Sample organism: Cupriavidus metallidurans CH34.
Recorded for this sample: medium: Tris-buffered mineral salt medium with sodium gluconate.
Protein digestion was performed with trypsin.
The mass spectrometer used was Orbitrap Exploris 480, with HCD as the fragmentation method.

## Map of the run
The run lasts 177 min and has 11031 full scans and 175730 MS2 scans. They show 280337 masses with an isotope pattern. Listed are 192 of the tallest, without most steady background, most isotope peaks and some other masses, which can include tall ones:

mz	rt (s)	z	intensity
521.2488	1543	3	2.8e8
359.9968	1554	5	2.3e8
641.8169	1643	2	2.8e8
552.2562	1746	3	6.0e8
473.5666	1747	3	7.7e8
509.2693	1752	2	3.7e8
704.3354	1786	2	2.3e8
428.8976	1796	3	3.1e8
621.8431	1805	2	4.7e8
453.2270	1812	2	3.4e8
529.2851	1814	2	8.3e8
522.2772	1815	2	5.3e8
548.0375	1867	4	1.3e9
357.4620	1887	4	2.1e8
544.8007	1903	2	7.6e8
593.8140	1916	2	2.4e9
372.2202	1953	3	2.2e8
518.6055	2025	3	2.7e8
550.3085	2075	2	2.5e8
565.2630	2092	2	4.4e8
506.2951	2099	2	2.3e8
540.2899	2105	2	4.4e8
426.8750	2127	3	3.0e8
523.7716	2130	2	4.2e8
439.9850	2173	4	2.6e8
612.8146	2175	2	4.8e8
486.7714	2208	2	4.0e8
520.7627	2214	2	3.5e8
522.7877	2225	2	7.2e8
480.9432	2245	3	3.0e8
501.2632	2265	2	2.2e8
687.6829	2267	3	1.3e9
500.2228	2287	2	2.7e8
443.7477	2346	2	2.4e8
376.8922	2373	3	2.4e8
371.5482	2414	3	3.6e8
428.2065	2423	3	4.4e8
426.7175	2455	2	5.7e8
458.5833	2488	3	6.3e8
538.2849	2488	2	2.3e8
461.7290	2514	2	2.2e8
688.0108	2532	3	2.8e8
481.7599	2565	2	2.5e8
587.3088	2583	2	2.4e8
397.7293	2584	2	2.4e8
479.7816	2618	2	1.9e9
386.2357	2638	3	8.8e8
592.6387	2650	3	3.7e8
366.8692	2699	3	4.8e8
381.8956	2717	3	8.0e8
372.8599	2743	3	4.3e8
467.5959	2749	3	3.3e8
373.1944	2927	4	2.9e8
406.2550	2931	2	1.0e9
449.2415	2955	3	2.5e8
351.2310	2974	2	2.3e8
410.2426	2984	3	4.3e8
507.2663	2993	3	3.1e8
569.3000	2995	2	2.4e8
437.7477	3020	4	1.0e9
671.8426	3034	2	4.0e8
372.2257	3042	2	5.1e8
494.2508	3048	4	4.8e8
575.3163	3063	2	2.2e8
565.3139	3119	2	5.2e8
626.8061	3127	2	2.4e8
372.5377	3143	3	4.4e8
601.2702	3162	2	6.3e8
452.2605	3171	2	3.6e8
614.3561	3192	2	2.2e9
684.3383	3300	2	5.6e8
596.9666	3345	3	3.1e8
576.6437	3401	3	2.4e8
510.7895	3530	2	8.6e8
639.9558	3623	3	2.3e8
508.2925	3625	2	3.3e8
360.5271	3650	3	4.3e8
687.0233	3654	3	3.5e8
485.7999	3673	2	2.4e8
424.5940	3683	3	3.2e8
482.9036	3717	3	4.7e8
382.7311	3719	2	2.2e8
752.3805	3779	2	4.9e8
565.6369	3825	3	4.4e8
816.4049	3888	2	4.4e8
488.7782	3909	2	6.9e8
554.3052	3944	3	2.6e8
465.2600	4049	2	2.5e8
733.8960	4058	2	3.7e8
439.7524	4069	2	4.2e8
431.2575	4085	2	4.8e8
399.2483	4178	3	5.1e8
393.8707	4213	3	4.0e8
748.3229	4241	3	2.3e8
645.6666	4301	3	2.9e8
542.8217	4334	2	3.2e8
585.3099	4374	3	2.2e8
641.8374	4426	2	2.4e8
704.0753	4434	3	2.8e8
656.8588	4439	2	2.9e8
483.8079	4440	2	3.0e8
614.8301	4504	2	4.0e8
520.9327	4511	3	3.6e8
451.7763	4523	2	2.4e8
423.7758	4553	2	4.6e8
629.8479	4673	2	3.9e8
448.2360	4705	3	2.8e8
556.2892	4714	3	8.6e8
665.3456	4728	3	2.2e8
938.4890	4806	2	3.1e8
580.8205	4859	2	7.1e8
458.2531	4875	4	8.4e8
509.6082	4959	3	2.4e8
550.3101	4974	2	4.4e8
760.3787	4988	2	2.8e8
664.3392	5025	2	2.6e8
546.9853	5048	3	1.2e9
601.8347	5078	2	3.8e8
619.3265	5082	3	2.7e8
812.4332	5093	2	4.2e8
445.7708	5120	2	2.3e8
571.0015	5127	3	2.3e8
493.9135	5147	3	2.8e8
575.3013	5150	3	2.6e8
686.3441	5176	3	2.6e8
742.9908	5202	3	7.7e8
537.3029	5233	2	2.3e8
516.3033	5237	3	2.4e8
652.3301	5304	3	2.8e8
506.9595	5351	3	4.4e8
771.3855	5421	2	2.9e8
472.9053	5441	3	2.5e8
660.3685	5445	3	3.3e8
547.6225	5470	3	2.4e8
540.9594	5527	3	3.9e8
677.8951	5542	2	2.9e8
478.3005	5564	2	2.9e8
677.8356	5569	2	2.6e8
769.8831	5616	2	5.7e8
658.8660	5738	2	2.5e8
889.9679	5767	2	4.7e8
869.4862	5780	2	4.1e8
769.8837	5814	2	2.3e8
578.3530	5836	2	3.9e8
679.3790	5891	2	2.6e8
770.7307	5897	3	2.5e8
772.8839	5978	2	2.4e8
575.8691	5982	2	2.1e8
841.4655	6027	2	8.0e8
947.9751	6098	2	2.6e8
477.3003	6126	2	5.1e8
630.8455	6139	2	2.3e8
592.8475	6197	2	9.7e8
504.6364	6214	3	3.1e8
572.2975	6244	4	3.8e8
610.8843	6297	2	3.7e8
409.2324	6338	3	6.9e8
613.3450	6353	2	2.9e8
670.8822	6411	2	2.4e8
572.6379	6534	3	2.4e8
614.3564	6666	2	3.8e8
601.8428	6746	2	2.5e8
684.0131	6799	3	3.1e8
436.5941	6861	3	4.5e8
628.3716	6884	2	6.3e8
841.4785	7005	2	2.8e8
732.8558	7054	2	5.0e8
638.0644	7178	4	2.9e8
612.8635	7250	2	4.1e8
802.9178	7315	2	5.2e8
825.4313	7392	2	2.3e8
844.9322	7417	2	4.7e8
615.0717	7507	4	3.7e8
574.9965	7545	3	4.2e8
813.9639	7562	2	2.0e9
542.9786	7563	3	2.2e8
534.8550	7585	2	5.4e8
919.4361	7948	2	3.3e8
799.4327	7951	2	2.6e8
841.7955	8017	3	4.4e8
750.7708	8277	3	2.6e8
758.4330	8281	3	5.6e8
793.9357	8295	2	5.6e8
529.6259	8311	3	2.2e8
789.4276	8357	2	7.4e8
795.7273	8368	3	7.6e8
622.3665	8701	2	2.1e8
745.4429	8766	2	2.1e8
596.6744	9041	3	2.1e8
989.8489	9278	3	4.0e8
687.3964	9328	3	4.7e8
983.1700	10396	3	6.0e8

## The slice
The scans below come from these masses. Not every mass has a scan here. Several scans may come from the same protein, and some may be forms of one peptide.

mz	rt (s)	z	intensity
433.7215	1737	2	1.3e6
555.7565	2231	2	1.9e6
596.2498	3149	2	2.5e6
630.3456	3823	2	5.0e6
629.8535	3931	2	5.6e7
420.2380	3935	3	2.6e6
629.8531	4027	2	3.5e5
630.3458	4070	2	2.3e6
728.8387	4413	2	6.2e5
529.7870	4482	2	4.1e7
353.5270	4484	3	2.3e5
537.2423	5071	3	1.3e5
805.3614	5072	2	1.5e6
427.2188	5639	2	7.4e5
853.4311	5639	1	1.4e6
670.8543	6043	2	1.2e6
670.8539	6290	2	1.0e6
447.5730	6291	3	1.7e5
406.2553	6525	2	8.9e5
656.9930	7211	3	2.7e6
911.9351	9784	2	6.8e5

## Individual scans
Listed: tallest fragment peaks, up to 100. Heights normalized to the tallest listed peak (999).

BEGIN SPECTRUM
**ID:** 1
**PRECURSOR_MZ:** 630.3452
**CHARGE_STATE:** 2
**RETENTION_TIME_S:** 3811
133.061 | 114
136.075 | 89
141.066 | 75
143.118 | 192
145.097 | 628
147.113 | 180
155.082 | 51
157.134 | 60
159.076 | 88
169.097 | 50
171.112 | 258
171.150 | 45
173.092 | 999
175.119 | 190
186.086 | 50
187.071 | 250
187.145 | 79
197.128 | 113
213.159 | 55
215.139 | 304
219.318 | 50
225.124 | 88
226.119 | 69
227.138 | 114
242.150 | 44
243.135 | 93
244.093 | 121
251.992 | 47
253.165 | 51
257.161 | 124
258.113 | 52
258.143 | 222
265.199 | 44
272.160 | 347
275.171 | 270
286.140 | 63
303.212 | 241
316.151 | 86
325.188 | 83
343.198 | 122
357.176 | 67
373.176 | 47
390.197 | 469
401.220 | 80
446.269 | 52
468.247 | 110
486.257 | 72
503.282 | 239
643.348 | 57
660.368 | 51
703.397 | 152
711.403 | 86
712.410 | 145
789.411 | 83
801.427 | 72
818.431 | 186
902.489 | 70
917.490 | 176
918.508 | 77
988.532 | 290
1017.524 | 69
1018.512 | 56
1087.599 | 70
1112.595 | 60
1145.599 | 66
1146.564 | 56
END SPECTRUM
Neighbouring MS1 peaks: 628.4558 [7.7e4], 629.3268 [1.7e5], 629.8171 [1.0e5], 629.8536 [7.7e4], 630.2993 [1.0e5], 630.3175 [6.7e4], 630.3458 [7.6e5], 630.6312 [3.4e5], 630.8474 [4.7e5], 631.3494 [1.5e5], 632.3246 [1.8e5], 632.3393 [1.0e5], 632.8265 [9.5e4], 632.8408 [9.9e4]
Fragment ions: 143.12 is AV-CO internal, 145.10 is a2, 147.11 is y1, 155.08 is b2-H2O, 171.11 is AV internal, 173.09 is b2, 242.15 is AVA internal, 244.09 is N(deam)Q internal, 257.16 is y2-H2O, 258.14 is y2-NH3, 272.16 is b3, 275.17 is y2, 286.14 is AVD internal, 316.15 is DSI internal, 325.19 is b4-H2O, 343.20 is b4, 357.18 is IN(deam)Q internal, 373.18 is y3-NH3, 390.20 is y3, 486.26 is y4-NH3, 503.28 is y4, 703.40 is y6, 818.43 is y7, 917.49 is y8, 988.53 is y9, 1087.60 is y10
ID: TAVAVDSIIN(deam)QK
Confidence: confident, 99%
Alternatives: none found
From: ATP synthase subunit alpha (atpA, Q1LHK8)

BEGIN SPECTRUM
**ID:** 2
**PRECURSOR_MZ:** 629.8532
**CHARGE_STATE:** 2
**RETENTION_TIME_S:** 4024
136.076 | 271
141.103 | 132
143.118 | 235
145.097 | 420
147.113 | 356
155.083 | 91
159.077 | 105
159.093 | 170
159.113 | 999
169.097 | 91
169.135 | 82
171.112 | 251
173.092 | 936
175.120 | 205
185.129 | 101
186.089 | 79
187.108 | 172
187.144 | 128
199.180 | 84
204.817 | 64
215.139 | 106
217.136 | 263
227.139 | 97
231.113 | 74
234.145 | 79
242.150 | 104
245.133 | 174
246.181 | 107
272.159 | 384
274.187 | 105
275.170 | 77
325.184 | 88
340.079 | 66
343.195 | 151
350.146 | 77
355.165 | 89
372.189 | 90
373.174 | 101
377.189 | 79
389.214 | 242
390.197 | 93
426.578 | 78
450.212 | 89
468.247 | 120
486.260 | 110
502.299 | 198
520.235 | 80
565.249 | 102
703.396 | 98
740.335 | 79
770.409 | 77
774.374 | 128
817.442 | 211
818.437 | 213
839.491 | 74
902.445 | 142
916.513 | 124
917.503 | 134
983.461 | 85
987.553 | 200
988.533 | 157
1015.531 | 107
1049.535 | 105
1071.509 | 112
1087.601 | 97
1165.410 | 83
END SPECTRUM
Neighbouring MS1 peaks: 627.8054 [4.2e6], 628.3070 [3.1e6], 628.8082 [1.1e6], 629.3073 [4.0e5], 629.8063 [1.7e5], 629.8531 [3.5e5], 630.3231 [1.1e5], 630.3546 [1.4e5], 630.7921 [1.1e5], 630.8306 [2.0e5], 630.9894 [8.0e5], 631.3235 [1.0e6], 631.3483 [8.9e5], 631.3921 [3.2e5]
Compared with scan 1, this peptide measures about 0.98 Da lighter. The peaks in common include that scan's b2, b3, b4, y1 and y2. Moved by the same mass: that scan's y3 to 389.21, y4 to 502.30, y7 to 817.44, y8 to 916.51, y9 to 987.55.
Fragment ions: 145.10 is a2, 147.11 is y1, 155.08 is b2-H2O, 173.09 is b2, 242.15 is AVA internal, 272.16 is b3, 275.17 is y2, 325.18 is b4-H2O, 343.20 is b4, 372.19 is y3-NH3, 373.17 is AVDS internal, 389.21 is y3, 502.30 is y4, 817.44 is y7, 916.51 is y8, 987.55 is y9
ID: TAVAVDSIINQK
Confidence: confident, 99%
Alternatives: none found
From: ATP synthase subunit alpha (atpA, Q1LHK8)

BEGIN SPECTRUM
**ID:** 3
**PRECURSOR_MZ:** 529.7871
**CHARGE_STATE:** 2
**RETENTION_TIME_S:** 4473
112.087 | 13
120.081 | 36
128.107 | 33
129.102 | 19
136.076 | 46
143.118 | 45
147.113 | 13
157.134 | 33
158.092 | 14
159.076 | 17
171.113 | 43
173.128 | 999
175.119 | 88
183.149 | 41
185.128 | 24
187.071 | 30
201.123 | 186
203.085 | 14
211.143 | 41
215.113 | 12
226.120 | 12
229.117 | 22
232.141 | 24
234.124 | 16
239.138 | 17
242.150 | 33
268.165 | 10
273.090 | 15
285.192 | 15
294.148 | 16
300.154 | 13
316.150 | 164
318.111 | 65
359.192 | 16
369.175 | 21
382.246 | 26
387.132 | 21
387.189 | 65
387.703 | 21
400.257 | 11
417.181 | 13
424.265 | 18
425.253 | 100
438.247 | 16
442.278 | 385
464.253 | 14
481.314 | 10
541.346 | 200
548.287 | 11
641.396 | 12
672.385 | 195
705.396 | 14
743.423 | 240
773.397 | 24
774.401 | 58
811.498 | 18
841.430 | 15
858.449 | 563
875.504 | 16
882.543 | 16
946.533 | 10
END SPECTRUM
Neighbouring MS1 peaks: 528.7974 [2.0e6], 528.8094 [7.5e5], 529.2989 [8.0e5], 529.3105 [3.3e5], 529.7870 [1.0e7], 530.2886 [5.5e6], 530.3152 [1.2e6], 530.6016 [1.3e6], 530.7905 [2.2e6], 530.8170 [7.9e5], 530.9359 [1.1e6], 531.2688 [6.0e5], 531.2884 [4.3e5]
Fragment ions: 112.09 is imm(R-NH3), 143.12 is IG-CO internal, 158.09 is y1-NH3, 159.08 is DA-CO internal, 171.11 is IG internal, 173.13 is a2, 175.12 is y1, 183.15 is PI-CO internal, 187.07 is DA internal, 201.12 is b2, 203.09 is AM internal, 211.14 is PI internal, 215.11 is y2-NH3, 229.12 is ID internal, 232.14 is y2, 268.17 is PIG internal, 300.15 is IDA internal, 316.15 is b3, 318.11 is DAM internal, 359.19 is a4, 369.18 is b4-H2O, 387.19 is b4, 417.18 is DAMV internal, 424.27 is y4-H2O, 425.25 is y4-NH3, 442.28 is y4, 541.35 is y5, 672.39 is y6, 743.42 is y7, 841.43 is y8-NH3, 858.45 is y8
ID: SIDAMVPIGR
Confidence: confident, 99%
Alternatives: none found
From: ATP synthase subunit alpha (atpA, Q1LHK8)
Probable second peptide in the scan: IAGILQGIM(ox)K (2+, m/z 530.32): 147.11 is y1, 185.13 is b2, 242.15 is b3, 294.15 is y2, 464.25 is y4, 705.40 is y6, 875.50 is y8, 946.53 is y9

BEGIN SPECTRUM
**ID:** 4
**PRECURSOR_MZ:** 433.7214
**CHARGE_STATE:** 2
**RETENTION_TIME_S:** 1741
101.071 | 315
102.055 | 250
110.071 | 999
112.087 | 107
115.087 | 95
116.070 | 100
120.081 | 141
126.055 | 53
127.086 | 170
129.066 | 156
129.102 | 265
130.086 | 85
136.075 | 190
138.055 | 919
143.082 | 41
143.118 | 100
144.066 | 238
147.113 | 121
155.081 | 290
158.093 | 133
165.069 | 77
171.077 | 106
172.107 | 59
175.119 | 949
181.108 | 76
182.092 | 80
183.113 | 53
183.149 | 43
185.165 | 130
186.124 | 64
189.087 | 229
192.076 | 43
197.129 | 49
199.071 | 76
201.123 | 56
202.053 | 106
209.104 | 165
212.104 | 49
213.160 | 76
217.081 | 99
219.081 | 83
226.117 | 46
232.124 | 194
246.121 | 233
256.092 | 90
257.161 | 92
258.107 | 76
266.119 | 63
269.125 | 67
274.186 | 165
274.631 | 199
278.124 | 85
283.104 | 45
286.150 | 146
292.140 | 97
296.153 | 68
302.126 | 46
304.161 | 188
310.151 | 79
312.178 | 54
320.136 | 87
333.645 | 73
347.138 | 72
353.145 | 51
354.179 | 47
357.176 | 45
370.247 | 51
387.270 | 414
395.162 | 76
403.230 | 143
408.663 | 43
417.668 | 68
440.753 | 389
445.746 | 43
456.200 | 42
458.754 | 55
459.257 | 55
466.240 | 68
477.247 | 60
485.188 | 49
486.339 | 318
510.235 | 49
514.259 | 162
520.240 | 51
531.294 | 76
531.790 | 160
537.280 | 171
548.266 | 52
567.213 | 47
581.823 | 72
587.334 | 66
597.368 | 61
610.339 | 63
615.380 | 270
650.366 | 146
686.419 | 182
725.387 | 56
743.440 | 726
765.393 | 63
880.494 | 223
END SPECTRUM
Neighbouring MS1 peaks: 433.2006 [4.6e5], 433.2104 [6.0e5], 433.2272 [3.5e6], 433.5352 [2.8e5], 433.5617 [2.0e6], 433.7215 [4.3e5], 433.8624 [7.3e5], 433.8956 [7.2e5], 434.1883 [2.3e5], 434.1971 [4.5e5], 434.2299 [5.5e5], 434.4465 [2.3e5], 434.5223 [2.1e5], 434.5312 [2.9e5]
Fragment ions: 101.07 is imm(Q), 112.09 is imm(R-NH3), 136.08 is imm(Y), 158.09 is y1-NH3, 175.12 is y1, 189.09 is a2, 199.07 is b2-H2O, 217.08 is b2, 466.24 is y3, 537.28 is y4, 650.37 is y5, 765.39 is y6
ID: TDLAQYR
Confidence: fairly confident, 90%
Alternatives: none found
From: ATP synthase subunit alpha (atpA, Q1LHK8)
Probable second peptide in the scan: AM(ox)QAHGAEVLVR (3+, m/z 433.23): 219.08 is b2, 274.19 is y2, 347.14 is b3, 387.27 is y3, 486.34 is y4, 615.38 is y5, 686.42 is y6, 743.44 is y7

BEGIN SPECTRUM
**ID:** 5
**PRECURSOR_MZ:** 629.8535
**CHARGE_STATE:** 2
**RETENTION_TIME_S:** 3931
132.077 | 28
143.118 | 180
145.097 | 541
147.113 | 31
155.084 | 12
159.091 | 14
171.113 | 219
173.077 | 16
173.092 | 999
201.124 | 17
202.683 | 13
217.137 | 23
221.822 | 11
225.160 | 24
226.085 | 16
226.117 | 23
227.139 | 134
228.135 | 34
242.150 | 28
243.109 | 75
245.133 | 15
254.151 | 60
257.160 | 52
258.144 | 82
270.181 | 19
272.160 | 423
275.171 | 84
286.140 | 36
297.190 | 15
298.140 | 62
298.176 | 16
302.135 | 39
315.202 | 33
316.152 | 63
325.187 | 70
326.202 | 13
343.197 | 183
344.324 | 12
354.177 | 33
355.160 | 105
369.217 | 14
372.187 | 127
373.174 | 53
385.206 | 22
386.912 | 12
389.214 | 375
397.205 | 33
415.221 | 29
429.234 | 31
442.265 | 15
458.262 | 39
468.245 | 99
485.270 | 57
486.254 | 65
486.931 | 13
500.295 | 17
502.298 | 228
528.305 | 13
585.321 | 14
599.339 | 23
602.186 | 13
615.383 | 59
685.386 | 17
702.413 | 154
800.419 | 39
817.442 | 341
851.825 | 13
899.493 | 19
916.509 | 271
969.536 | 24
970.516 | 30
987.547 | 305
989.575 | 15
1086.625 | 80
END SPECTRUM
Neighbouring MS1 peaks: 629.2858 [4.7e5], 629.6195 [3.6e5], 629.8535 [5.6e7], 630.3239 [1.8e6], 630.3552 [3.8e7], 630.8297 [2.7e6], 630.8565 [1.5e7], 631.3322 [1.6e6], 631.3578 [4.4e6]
Same precursor as scan 2, but 2 min earlier. The peaks in common include that scan's b4, y1, y2, y3, y4, y7, y8 and y9.
Fragment ions: 143.12 is AV-CO internal, 145.10 is a2, 147.11 is y1, 155.08 is b2-H2O, 171.11 is AV internal, 173.09 is b2, 201.12 is SI internal, 228.14 is IN internal, 242.15 is AVA internal, 243.11 is NQ internal, 254.15 is b3-H2O, 257.16 is y2-H2O, 258.14 is y2-NH3, 270.18 is VAV internal, 272.16 is b3, 275.17 is y2, 286.14 is AVD internal, 298.14 is DSI-H2O internal, 302.14 is VDS internal, 315.20 is a4, 316.15 is DSI internal, 325.19 is b4-H2O, 343.20 is b4, 372.19 is y3-NH3, 373.17 is AVDS internal, 385.21 is VAVD internal, 389.21 is y3, 415.22 is VDSI internal, 429.23 is DSII internal, 442.27 is b5, 485.27 is y4-NH3, 502.30 is y4, 615.38 is y5, 685.39 is y6-NH3, 702.41 is y6, 800.42 is y7-NH3, 817.44 is y7, 916.51 is y8, 969.54 is y9-H2O, 970.52 is y9-NH3, 987.55 is y9
ID: TAVAVDSIINQK
Confidence: confident, 99%
Alternatives: none found
From: ATP synthase subunit alpha (atpA, Q1LHK8)

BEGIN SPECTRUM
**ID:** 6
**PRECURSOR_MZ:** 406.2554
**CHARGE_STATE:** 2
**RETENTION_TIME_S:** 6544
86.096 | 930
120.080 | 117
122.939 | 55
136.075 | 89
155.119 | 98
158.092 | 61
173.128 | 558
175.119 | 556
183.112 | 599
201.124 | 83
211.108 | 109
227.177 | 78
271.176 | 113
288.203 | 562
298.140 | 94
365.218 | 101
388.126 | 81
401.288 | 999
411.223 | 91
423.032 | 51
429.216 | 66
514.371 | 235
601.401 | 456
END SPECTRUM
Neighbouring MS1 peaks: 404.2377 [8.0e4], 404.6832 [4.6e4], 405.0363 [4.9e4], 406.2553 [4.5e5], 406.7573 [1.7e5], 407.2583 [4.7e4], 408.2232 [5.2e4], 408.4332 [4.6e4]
Fragment ions: 86.10 is imm(L/I), 158.09 is y1-NH3, 173.13 is SL-CO internal, 175.12 is y1, 183.11 is a2, 201.12 is SL internal, 211.11 is b2, 227.18 is LL internal, 271.18 is y2-NH3, 288.20 is y2, 298.14 is b3, 401.29 is y3, 411.22 is b4, 514.37 is y4, 601.40 is y5
ID: (pyro)-QVSLLLR
Confidence: confident, 99%
Alternatives: none found
From: ATP synthase subunit alpha (atpA, Q1LHK8)

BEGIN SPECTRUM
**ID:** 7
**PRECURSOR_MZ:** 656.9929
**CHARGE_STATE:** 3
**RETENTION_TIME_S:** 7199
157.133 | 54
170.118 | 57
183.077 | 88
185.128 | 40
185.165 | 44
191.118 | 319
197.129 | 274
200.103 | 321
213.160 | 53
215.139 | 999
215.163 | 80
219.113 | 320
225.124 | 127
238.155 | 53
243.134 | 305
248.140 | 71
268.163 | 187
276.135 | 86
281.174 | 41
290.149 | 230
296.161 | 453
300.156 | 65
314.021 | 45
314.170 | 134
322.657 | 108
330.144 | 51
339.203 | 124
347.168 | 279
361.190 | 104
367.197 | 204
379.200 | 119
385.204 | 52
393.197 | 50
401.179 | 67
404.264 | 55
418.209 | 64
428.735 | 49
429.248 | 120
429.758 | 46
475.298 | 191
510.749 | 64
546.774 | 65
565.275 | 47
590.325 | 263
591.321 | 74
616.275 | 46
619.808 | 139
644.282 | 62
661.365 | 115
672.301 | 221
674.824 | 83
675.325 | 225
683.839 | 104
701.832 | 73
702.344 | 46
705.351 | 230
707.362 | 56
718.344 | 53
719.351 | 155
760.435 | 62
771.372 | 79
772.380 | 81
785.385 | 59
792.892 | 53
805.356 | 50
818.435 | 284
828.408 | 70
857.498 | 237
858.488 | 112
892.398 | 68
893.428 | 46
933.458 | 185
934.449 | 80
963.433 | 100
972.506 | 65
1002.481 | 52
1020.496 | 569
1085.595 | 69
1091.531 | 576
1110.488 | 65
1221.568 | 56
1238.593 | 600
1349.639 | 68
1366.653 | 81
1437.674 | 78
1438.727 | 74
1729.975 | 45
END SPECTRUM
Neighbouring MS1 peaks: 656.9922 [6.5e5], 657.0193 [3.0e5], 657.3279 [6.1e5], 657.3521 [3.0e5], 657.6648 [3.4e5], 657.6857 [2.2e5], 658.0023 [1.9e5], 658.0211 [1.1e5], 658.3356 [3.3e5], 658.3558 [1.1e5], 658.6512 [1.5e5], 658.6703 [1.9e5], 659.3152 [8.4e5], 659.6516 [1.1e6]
Fragment ions: 157.13 is LA-CO internal, 185.13 is LA internal, 191.12 is AF-CO internal, 200.10 is AQ internal, 215.14 is a2, 219.11 is AF internal, 225.12 is b2-H2O, 238.16 is y4²⁺, 243.13 is b2, 248.14 is QF-CO internal, 276.14 is QF internal, 290.15 is AAF internal, 296.16 is b3-H2O, 314.17 is b3, 347.17 is FAQ internal, 361.19 is AAFA internal, 367.20 is b4-H2O, 385.20 is b4, 404.26 is y3, 418.21 is AFAQ internal, 475.30 is y4, 510.75 is y9²⁺, 590.33 is y5, 619.81 is y11²⁺, 674.82 is y12-H2O²⁺, 675.33 is y12-NH3²⁺, 683.84 is y12²⁺, 705.35 is y6, 719.35 is y13²⁺, 792.89 is y14²⁺, 818.44 is y7, 828.41 is y15²⁺, 933.46 is y8, 1002.48 is y9-H2O, 1020.50 is y9, 1091.53 is y10, 1221.57 is y11-NH3, 1238.59 is y11, 1349.64 is y12-NH3, 1366.65 is y12, 1437.67 is y13
ID: ELAAFAQFASDLDDATRK
Confidence: confident, 99%
Alternatives: none found
From: ATP synthase subunit alpha (atpA, Q1LHK8)

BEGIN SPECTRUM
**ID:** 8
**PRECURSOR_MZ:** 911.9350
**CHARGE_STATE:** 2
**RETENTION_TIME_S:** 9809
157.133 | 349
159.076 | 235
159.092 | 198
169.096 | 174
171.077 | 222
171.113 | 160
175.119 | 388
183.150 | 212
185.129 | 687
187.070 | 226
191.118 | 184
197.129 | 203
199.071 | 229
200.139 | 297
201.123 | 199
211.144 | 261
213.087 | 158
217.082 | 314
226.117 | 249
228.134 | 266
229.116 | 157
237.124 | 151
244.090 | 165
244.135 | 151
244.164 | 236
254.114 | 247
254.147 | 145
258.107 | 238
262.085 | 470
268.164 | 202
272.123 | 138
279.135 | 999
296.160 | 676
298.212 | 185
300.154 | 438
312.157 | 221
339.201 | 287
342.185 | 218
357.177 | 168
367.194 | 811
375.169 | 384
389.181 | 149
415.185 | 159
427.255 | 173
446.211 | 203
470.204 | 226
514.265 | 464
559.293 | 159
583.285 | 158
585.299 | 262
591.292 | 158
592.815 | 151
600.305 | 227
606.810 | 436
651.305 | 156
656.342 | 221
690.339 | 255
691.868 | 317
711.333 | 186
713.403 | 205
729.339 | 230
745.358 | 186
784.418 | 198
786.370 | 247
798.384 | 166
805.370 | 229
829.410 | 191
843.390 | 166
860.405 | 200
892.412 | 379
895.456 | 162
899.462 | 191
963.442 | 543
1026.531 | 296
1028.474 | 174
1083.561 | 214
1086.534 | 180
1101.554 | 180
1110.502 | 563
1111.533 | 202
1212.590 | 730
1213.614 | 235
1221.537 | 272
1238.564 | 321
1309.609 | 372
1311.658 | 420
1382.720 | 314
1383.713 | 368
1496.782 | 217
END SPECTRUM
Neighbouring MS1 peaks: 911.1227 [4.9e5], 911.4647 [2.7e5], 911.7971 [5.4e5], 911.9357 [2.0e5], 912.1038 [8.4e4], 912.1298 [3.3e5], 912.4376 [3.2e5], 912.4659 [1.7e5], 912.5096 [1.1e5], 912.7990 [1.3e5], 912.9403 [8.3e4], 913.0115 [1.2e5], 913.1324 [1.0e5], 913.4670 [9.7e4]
Fragment ions: 175.12 is y1, 197.13 is a2, 268.16 is a3, 296.16 is b3, 339.20 is a4, 367.19 is b4, 415.19 is LDDA internal, 514.27 is b5, 585.30 is b6, 690.34 is y6, 805.37 is y7, 843.39 is b8-NH3, 892.41 is y8, 963.44 is y9, 1110.50 is y10, 1221.54 is y11-NH3, 1238.56 is y11, 1309.61 is y12
ID: (pyro)-ELAAFAQFASDLDDATR
Confidence: leaning, 75%
Alternatives: something else (doubtful, 25%)
From: ATP synthase subunit alpha (atpA, Q1LHK8), if the peptide is right

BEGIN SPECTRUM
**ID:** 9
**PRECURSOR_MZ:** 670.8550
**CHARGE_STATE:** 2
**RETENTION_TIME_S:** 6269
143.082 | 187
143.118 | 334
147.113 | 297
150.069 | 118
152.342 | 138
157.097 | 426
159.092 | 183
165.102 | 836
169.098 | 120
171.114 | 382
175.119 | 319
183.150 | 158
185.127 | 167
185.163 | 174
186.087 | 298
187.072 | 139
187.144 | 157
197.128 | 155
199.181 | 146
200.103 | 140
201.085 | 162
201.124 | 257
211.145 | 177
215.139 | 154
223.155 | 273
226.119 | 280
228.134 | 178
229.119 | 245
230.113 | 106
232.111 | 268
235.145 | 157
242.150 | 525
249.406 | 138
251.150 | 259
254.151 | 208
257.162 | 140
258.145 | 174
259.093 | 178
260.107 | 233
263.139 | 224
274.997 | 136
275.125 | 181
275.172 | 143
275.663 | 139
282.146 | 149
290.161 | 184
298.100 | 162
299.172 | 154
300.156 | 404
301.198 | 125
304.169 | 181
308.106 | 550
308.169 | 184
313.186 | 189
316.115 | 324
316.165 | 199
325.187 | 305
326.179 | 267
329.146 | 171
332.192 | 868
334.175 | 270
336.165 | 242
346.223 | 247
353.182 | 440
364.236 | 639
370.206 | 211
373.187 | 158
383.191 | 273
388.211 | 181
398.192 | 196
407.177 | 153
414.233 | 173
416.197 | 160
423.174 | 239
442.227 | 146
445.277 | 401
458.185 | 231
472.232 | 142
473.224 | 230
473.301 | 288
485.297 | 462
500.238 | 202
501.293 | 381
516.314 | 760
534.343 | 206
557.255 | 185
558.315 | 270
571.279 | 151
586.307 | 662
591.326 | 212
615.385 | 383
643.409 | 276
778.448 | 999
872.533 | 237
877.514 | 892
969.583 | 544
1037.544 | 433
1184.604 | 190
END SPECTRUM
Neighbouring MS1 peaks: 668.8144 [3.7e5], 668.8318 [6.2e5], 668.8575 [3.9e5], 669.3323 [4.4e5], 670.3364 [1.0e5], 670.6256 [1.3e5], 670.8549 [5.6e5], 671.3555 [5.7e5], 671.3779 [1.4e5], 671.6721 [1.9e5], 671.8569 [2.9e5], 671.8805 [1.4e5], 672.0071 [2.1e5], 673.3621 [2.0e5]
Fragment ions: 147.11 is y1, 157.10 is b2, 242.15 is AIG internal, 257.16 is y2-H2O, 258.15 is y2-NH3, 275.17 is y2, 299.17 is IGQ internal, 304.17 is b3, 332.19 is y3, 334.18 is YVA internal, 370.21 is AIGQ internal, 407.18 is VFC(cam) internal, 445.28 is y4, 516.31 is y5, 615.39 is y6, 778.45 is y7, 877.51 is y8, 1037.54 is y9, 1184.60 is y10
ID: GVFC(cam)VYVAIGQK
Confidence: confident, 99%
Alternatives: none found
From: ATP synthase subunit alpha (atpA, Q1LHK8)

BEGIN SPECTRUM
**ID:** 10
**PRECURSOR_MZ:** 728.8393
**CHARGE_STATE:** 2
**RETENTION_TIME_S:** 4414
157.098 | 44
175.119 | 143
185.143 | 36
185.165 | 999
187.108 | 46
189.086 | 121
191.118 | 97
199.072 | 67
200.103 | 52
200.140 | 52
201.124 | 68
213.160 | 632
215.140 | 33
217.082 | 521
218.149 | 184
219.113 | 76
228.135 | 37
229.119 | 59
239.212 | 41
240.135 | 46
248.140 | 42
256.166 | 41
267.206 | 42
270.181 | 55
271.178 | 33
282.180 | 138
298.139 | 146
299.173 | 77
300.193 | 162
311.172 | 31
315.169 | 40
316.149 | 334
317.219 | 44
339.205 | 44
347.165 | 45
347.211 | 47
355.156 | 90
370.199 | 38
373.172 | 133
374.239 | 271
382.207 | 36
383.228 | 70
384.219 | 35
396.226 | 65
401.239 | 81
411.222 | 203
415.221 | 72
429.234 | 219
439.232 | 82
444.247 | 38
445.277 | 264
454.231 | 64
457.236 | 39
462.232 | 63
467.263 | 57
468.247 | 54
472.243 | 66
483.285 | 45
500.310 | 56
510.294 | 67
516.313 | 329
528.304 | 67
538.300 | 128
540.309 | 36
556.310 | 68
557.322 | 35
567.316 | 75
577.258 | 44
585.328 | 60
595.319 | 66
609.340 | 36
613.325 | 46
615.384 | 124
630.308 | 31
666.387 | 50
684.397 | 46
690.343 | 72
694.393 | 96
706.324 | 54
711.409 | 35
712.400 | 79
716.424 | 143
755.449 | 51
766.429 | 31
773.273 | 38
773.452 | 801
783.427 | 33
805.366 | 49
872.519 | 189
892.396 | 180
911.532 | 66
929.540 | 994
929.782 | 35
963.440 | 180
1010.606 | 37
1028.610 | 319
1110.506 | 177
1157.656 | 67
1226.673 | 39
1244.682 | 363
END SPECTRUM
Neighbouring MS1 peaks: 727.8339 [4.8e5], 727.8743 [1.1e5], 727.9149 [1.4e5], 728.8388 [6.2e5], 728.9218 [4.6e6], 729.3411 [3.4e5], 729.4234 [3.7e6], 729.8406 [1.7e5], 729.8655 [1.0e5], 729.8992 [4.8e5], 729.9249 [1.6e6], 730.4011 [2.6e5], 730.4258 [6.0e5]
Fragment ions: 175.12 is y1, 191.12 is a2, 219.11 is b2, 462.23 is y4, 577.26 is y5, 690.34 is y6, 805.37 is y7, 892.40 is y8, 963.44 is y9, 1110.51 is y10
ID: FAQFASDLDDATR
Confidence: fairly confident, 90%
Alternatives: none found
From: ATP synthase subunit alpha (atpA, Q1LHK8)

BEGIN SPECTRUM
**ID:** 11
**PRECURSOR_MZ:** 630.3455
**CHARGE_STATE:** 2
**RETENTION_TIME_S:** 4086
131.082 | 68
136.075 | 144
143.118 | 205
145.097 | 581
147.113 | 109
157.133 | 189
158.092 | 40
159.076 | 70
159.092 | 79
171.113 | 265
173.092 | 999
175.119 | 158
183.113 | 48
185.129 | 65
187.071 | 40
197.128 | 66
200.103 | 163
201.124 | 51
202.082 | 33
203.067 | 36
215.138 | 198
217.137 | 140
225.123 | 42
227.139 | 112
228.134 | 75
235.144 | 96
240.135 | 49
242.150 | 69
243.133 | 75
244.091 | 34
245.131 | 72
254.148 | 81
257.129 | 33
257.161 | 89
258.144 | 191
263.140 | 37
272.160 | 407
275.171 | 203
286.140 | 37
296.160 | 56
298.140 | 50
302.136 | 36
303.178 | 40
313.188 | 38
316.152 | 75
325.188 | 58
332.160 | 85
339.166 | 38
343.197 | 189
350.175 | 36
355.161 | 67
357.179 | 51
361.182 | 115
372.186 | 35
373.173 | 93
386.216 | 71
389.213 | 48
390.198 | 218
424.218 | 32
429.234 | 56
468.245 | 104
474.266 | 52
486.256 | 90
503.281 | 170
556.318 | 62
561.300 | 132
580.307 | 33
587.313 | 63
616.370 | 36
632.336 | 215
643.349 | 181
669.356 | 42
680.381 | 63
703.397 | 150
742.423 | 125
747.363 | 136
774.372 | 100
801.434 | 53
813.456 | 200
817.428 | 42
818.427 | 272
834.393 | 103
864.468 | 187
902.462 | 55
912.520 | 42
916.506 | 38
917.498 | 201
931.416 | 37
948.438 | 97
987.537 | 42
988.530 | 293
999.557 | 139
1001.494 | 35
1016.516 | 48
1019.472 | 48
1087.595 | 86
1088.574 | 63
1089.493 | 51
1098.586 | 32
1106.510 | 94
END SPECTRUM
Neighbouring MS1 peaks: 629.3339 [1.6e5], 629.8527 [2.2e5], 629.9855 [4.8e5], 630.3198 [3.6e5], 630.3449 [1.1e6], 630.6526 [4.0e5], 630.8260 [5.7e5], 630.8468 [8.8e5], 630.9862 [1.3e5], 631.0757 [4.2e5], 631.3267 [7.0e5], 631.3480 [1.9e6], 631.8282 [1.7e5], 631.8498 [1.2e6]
The same precursor as scan 1, but 5 min later. Recurring here: that scan's y2, y3, y4, y6, y7, y8, y9 and y10.
Fragment ions: 143.12 is AV-CO internal, 145.10 is a2, 147.11 is y1, 171.11 is AV internal, 173.09 is b2, 183.11 is SI-H2O internal, 201.12 is SI internal, 203.07 is DS internal, 242.15 is AVA internal, 244.09 is N(deam)Q internal, 254.15 is b3-H2O, 257.16 is y2-H2O, 258.14 is y2-NH3, 272.16 is b3, 275.17 is y2, 286.14 is AVD internal, 298.14 is DSI-H2O internal, 302.14 is VDS internal, 316.15 is DSI internal, 325.19 is b4-H2O, 343.20 is b4, 357.18 is IN(deam)Q internal, 372.19 is y3-H2O, 373.17 is y3-NH3, 390.20 is y3, 429.23 is DSII internal, 486.26 is y4-NH3, 503.28 is y4, 616.37 is y5, 703.40 is y6, 818.43 is y7, 917.50 is y8, 988.53 is y9, 1087.60 is y10
ID: TAVAVDSIIN(deam)QK
Confidence: confident, 98%
Alternatives: none found
From: ATP synthase subunit alpha (atpA, Q1LHK8)

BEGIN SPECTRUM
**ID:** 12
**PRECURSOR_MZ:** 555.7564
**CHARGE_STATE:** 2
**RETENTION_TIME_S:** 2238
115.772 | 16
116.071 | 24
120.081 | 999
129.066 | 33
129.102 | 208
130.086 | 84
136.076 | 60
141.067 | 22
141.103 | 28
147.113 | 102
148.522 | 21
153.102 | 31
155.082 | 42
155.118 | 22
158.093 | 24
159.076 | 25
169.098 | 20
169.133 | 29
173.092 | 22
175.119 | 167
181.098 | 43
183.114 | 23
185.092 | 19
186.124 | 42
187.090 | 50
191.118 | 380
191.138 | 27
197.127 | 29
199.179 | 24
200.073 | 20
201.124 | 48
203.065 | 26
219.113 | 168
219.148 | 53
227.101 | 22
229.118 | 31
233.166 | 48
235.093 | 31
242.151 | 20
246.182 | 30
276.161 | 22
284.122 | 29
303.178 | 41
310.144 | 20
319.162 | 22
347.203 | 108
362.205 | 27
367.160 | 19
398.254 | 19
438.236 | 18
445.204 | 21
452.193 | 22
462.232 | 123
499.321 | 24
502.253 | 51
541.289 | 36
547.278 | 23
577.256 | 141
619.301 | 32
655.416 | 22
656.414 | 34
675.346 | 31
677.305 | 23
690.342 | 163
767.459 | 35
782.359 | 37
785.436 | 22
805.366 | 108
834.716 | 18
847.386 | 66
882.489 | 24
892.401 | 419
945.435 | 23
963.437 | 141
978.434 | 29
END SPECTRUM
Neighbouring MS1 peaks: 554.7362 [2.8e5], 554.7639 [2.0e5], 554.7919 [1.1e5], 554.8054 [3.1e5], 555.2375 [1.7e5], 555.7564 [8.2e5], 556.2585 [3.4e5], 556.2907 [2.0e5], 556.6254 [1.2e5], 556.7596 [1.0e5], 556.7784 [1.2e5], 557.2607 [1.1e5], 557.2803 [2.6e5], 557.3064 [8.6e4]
Compared with scan 10, this peptide measures about 346.17 Da lighter. Shared peaks include that scan's b2, y1, y4, y5, y6, y7, y8 and y9.
Fragment ions: 120.08 is imm(F), 141.07 is AS-H2O internal, 155.08 is AT-H2O internal, 158.09 is y1-NH3, 159.08 is AS internal, 173.09 is AT internal, 175.12 is y1, 191.12 is a2, 201.12 is DL-CO internal, 203.07 is SD internal, 219.11 is b2, 229.12 is DL internal, 276.16 is y2, 347.20 is y3, 445.20 is y4-NH3, 462.23 is y4, 577.26 is y5, 690.34 is y6, 805.37 is y7, 892.40 is y8, 945.44 is y9-H2O, 963.44 is y9
ID: FASDLDDATR
Confidence: confident, 99%
Alternatives: none found
From: ATP synthase subunit alpha (atpA, Q1LHK8)

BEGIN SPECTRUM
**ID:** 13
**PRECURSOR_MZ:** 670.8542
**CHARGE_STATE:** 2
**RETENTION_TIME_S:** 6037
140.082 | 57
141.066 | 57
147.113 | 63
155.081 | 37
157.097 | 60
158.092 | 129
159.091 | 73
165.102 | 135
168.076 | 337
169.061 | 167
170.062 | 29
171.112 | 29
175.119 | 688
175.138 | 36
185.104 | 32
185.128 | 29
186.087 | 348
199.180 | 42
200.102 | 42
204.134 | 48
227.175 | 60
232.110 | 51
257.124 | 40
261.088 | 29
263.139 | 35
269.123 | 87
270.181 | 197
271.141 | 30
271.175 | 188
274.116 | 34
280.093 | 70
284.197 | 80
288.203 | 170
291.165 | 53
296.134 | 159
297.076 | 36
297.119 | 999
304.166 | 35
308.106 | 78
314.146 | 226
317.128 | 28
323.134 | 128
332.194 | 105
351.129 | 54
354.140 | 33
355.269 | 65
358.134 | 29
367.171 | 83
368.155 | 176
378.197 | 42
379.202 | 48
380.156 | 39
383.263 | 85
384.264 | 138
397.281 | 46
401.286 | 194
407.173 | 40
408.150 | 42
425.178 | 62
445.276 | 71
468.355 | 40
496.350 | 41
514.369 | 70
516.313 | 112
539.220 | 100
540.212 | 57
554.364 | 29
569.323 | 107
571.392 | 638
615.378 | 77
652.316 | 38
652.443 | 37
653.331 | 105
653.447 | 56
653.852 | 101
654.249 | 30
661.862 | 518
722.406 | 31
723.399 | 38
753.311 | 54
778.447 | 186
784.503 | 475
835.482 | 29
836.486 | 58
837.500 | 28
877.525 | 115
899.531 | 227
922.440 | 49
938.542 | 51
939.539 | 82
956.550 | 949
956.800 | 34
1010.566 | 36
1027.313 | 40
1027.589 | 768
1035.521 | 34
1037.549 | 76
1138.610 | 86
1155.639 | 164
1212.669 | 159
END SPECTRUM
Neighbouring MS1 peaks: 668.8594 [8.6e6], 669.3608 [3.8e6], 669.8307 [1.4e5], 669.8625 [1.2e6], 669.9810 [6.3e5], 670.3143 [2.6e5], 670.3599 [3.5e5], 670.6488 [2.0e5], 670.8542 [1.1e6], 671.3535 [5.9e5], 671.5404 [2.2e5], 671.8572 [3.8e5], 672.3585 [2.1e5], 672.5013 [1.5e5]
Same precursor as scan 9, but 4 min earlier. Recurring here: scan 9's y1, y3, y4, y5, y6, y7, y8 and y9.
Fragment ions: 147.11 is y1, 157.10 is b2, 304.17 is b3, 332.19 is y3, 445.28 is y4, 516.31 is y5, 615.38 is y6, 778.45 is y7, 877.53 is y8, 1037.55 is y9
ID: GVFC(cam)VYVAIGQK
Confidence: fairly confident, 90%
Alternatives: none found
From: ATP synthase subunit alpha (atpA, Q1LHK8)

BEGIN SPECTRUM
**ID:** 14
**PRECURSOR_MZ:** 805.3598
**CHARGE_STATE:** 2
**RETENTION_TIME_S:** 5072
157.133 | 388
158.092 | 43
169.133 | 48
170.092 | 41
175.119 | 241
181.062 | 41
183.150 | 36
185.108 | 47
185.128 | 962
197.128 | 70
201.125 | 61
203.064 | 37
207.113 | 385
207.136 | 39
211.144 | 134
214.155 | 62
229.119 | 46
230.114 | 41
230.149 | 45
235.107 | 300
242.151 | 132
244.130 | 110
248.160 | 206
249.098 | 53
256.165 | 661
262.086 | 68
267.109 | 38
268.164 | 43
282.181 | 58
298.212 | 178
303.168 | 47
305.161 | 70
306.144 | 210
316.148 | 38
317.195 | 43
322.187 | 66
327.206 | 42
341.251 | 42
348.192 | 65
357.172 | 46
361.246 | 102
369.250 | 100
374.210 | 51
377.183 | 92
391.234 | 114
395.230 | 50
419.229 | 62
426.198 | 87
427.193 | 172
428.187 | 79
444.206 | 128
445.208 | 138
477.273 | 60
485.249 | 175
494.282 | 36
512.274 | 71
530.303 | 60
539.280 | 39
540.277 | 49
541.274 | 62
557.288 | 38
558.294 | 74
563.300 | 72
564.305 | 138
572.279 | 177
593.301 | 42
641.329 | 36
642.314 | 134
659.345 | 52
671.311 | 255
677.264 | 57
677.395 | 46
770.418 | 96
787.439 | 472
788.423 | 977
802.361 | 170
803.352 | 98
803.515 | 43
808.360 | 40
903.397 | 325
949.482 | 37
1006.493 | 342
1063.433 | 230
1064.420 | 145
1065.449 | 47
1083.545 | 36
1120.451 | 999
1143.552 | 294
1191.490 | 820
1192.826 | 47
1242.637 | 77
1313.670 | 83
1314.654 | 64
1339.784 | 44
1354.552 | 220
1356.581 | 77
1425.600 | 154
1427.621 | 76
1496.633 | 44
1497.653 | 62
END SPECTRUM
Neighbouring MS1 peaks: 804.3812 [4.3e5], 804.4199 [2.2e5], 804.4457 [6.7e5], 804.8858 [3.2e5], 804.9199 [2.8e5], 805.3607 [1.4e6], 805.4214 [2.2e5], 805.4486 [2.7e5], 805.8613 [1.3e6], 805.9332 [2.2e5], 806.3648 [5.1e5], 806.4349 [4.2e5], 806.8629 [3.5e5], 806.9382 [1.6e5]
Fragment ions: 157.13 is a2, 158.09 is y1-NH3, 175.12 is y1, 185.13 is b2, 207.11 is AY-CO internal, 235.11 is AY internal, 256.17 is b3, 262.09 is C(cam)T internal, 305.16 is y2-NH3, 306.14 is AAY internal, 322.19 is y2, 377.18 is AAYA internal, 391.23 is a4, 419.23 is b4, 485.25 is y3, 671.31 is y5, 802.36 is y6, 808.36 is b8, 903.40 is y7, 1063.43 is y8, 1120.45 is y9, 1191.49 is y10, 1354.55 is y11, 1425.60 is y12, 1496.63 is y13
ID: LAAYAGC(cam)TMGEYFR
Confidence: confident, 99%
Alternatives: none found
From: ATP synthase subunit alpha (atpA, Q1LHK8)

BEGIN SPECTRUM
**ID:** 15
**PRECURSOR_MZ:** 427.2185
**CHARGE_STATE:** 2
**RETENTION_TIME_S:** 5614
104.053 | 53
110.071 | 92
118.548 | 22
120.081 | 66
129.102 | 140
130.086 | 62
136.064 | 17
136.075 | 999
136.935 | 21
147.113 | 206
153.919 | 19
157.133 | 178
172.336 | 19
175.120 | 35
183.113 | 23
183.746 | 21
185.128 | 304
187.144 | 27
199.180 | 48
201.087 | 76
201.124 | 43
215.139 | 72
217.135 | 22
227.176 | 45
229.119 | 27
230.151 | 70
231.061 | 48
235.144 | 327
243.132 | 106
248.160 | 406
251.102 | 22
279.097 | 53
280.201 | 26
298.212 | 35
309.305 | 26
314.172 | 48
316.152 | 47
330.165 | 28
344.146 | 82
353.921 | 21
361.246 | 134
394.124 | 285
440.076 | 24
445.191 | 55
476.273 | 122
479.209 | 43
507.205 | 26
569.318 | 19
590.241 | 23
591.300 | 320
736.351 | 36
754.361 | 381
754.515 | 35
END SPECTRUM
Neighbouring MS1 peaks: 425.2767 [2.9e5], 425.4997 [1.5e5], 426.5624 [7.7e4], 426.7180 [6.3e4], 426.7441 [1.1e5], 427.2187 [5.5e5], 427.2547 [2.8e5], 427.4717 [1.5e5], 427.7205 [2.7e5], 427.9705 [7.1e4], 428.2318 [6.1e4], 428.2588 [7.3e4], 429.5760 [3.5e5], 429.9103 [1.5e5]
Fragment ions: 129.10 is y1-H2O, 130.09 is y1-NH3, 136.08 is imm(Y), 147.11 is y1, 187.14 is LT-CO internal, 201.12 is DL-CO internal, 215.14 is LT internal, 229.12 is DL internal, 230.15 is y2-H2O, 231.06 is DD internal, 235.14 is a2, 248.16 is y2, 251.10 is YD-CO internal, 279.10 is YD internal, 330.17 is DLT internal, 344.15 is DDL internal, 361.25 is y3, 394.12 is YDD internal, 445.19 is DDLT internal, 476.27 is y4, 507.21 is YDDL internal, 591.30 is y5, 736.35 is y6-H2O, 754.36 is y6
ID: VYDDLTK
Confidence: confident, 99%
Alternatives: none found
From: ATP synthase subunit alpha (atpA, Q1LHK8)

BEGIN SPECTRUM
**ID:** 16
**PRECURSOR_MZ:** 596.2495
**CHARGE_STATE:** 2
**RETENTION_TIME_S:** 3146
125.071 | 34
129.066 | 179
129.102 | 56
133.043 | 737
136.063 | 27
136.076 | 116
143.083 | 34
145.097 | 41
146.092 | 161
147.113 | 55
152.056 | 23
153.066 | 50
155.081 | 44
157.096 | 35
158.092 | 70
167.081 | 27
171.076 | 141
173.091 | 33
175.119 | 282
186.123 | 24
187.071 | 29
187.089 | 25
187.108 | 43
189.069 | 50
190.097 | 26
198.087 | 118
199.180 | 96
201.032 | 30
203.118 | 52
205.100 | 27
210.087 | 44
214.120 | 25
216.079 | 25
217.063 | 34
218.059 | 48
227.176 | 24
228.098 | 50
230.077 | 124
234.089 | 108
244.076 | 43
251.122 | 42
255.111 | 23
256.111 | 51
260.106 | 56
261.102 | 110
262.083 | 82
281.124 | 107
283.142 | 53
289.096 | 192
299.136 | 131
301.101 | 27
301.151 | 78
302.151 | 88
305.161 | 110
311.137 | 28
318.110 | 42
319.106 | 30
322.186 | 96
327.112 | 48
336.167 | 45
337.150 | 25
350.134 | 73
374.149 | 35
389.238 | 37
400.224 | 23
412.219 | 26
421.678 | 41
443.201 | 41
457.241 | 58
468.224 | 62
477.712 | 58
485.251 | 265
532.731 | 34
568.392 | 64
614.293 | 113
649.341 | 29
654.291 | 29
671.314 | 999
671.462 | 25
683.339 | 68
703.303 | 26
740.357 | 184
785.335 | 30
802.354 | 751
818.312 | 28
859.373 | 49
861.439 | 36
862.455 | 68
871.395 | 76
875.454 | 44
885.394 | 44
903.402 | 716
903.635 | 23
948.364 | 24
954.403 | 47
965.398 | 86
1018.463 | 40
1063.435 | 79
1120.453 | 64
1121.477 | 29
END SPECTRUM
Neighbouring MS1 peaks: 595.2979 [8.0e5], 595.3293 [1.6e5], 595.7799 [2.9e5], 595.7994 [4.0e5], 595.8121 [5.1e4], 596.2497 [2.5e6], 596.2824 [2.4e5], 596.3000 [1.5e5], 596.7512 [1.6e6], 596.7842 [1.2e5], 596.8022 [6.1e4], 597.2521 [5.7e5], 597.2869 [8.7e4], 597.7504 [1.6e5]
Compared with scan 14, the neutral mass is about 418.22 Da lighter. Recurring here: scan 14's y1, y2, y3, y5, y6, y7, y8 and y9.
Fragment ions: 129.07 is b2, 133.04 is imm(C(cam)), 136.08 is imm(Y), 158.09 is y1-NH3, 175.12 is y1, 187.07 is GE internal, 189.07 is MG internal, 218.06 is GC(cam) internal, 234.09 is C(cam)T-CO internal, 244.08 is C(cam)T-H2O internal, 261.10 is a3, 262.08 is C(cam)T internal, 283.14 is YF-CO internal, 289.10 is b3, 305.16 is y2-NH3, 311.14 is YF internal, 318.11 is MGE internal, 319.11 is GC(cam)T internal, 322.19 is y2, 350.13 is GEY internal, 443.20 is y7-H2O²⁺, 468.22 is y3-NH3, 485.25 is y3, 614.29 is y4, 654.29 is y5-NH3, 671.31 is y5, 785.34 is y6-NH3, 802.35 is y6, 885.39 is y7-H2O, 903.40 is y7, 1063.44 is y8, 1120.45 is y9
ID: AGC(cam)TMGEYFR
Confidence: confident, 99%
Alternatives: none found
From: ATP synthase subunit alpha (atpA, Q1LHK8)

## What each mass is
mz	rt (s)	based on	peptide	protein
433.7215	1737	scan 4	TDLAQYR	atpA
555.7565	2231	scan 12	FASDLDDATR	atpA
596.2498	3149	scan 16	AGC(cam)TMGEYFR	atpA
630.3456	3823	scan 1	TAVAVDSIIN(deam)QK	atpA
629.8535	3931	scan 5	TAVAVDSIINQK	atpA
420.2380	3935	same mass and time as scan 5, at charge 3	TAVAVDSIINQK	atpA
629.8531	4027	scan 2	TAVAVDSIINQK	atpA
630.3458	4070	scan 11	TAVAVDSIIN(deam)QK	atpA
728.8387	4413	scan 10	FAQFASDLDDATR	atpA
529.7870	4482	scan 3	SIDAMVPIGR	atpA
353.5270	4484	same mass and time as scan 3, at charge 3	SIDAMVPIGR	atpA
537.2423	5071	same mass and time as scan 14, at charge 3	LAAYAGC(cam)TMGEYFR	atpA
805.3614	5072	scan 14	LAAYAGC(cam)TMGEYFR	atpA
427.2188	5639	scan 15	VYDDLTK	atpA
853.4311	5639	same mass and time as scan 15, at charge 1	VYDDLTK	atpA
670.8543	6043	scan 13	GVFC(cam)VYVAIGQK	atpA
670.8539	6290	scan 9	GVFC(cam)VYVAIGQK	atpA
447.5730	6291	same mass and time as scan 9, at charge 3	GVFC(cam)VYVAIGQK	atpA
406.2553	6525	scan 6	(pyro)-QVSLLLR	atpA
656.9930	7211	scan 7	ELAAFAQFASDLDDATRK	atpA
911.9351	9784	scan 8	(pyro)-ELAAFAQFASDLDDATR (uncertain)	atpA, if the peptide is right

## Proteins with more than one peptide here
- Scans 1, 2, 3, 4, 5, 6, 7, 9, 10, 11, 12, 13, 14, 15 and 16: 11 peptides of ATP synthase subunit alpha (atpA, Q1LHK8). These scans cover residues 152-161, 176-187, 190-201, 237-250, 259-265, 272-278 and 395-419 of its 513 residues. Scan 8 may belong here too.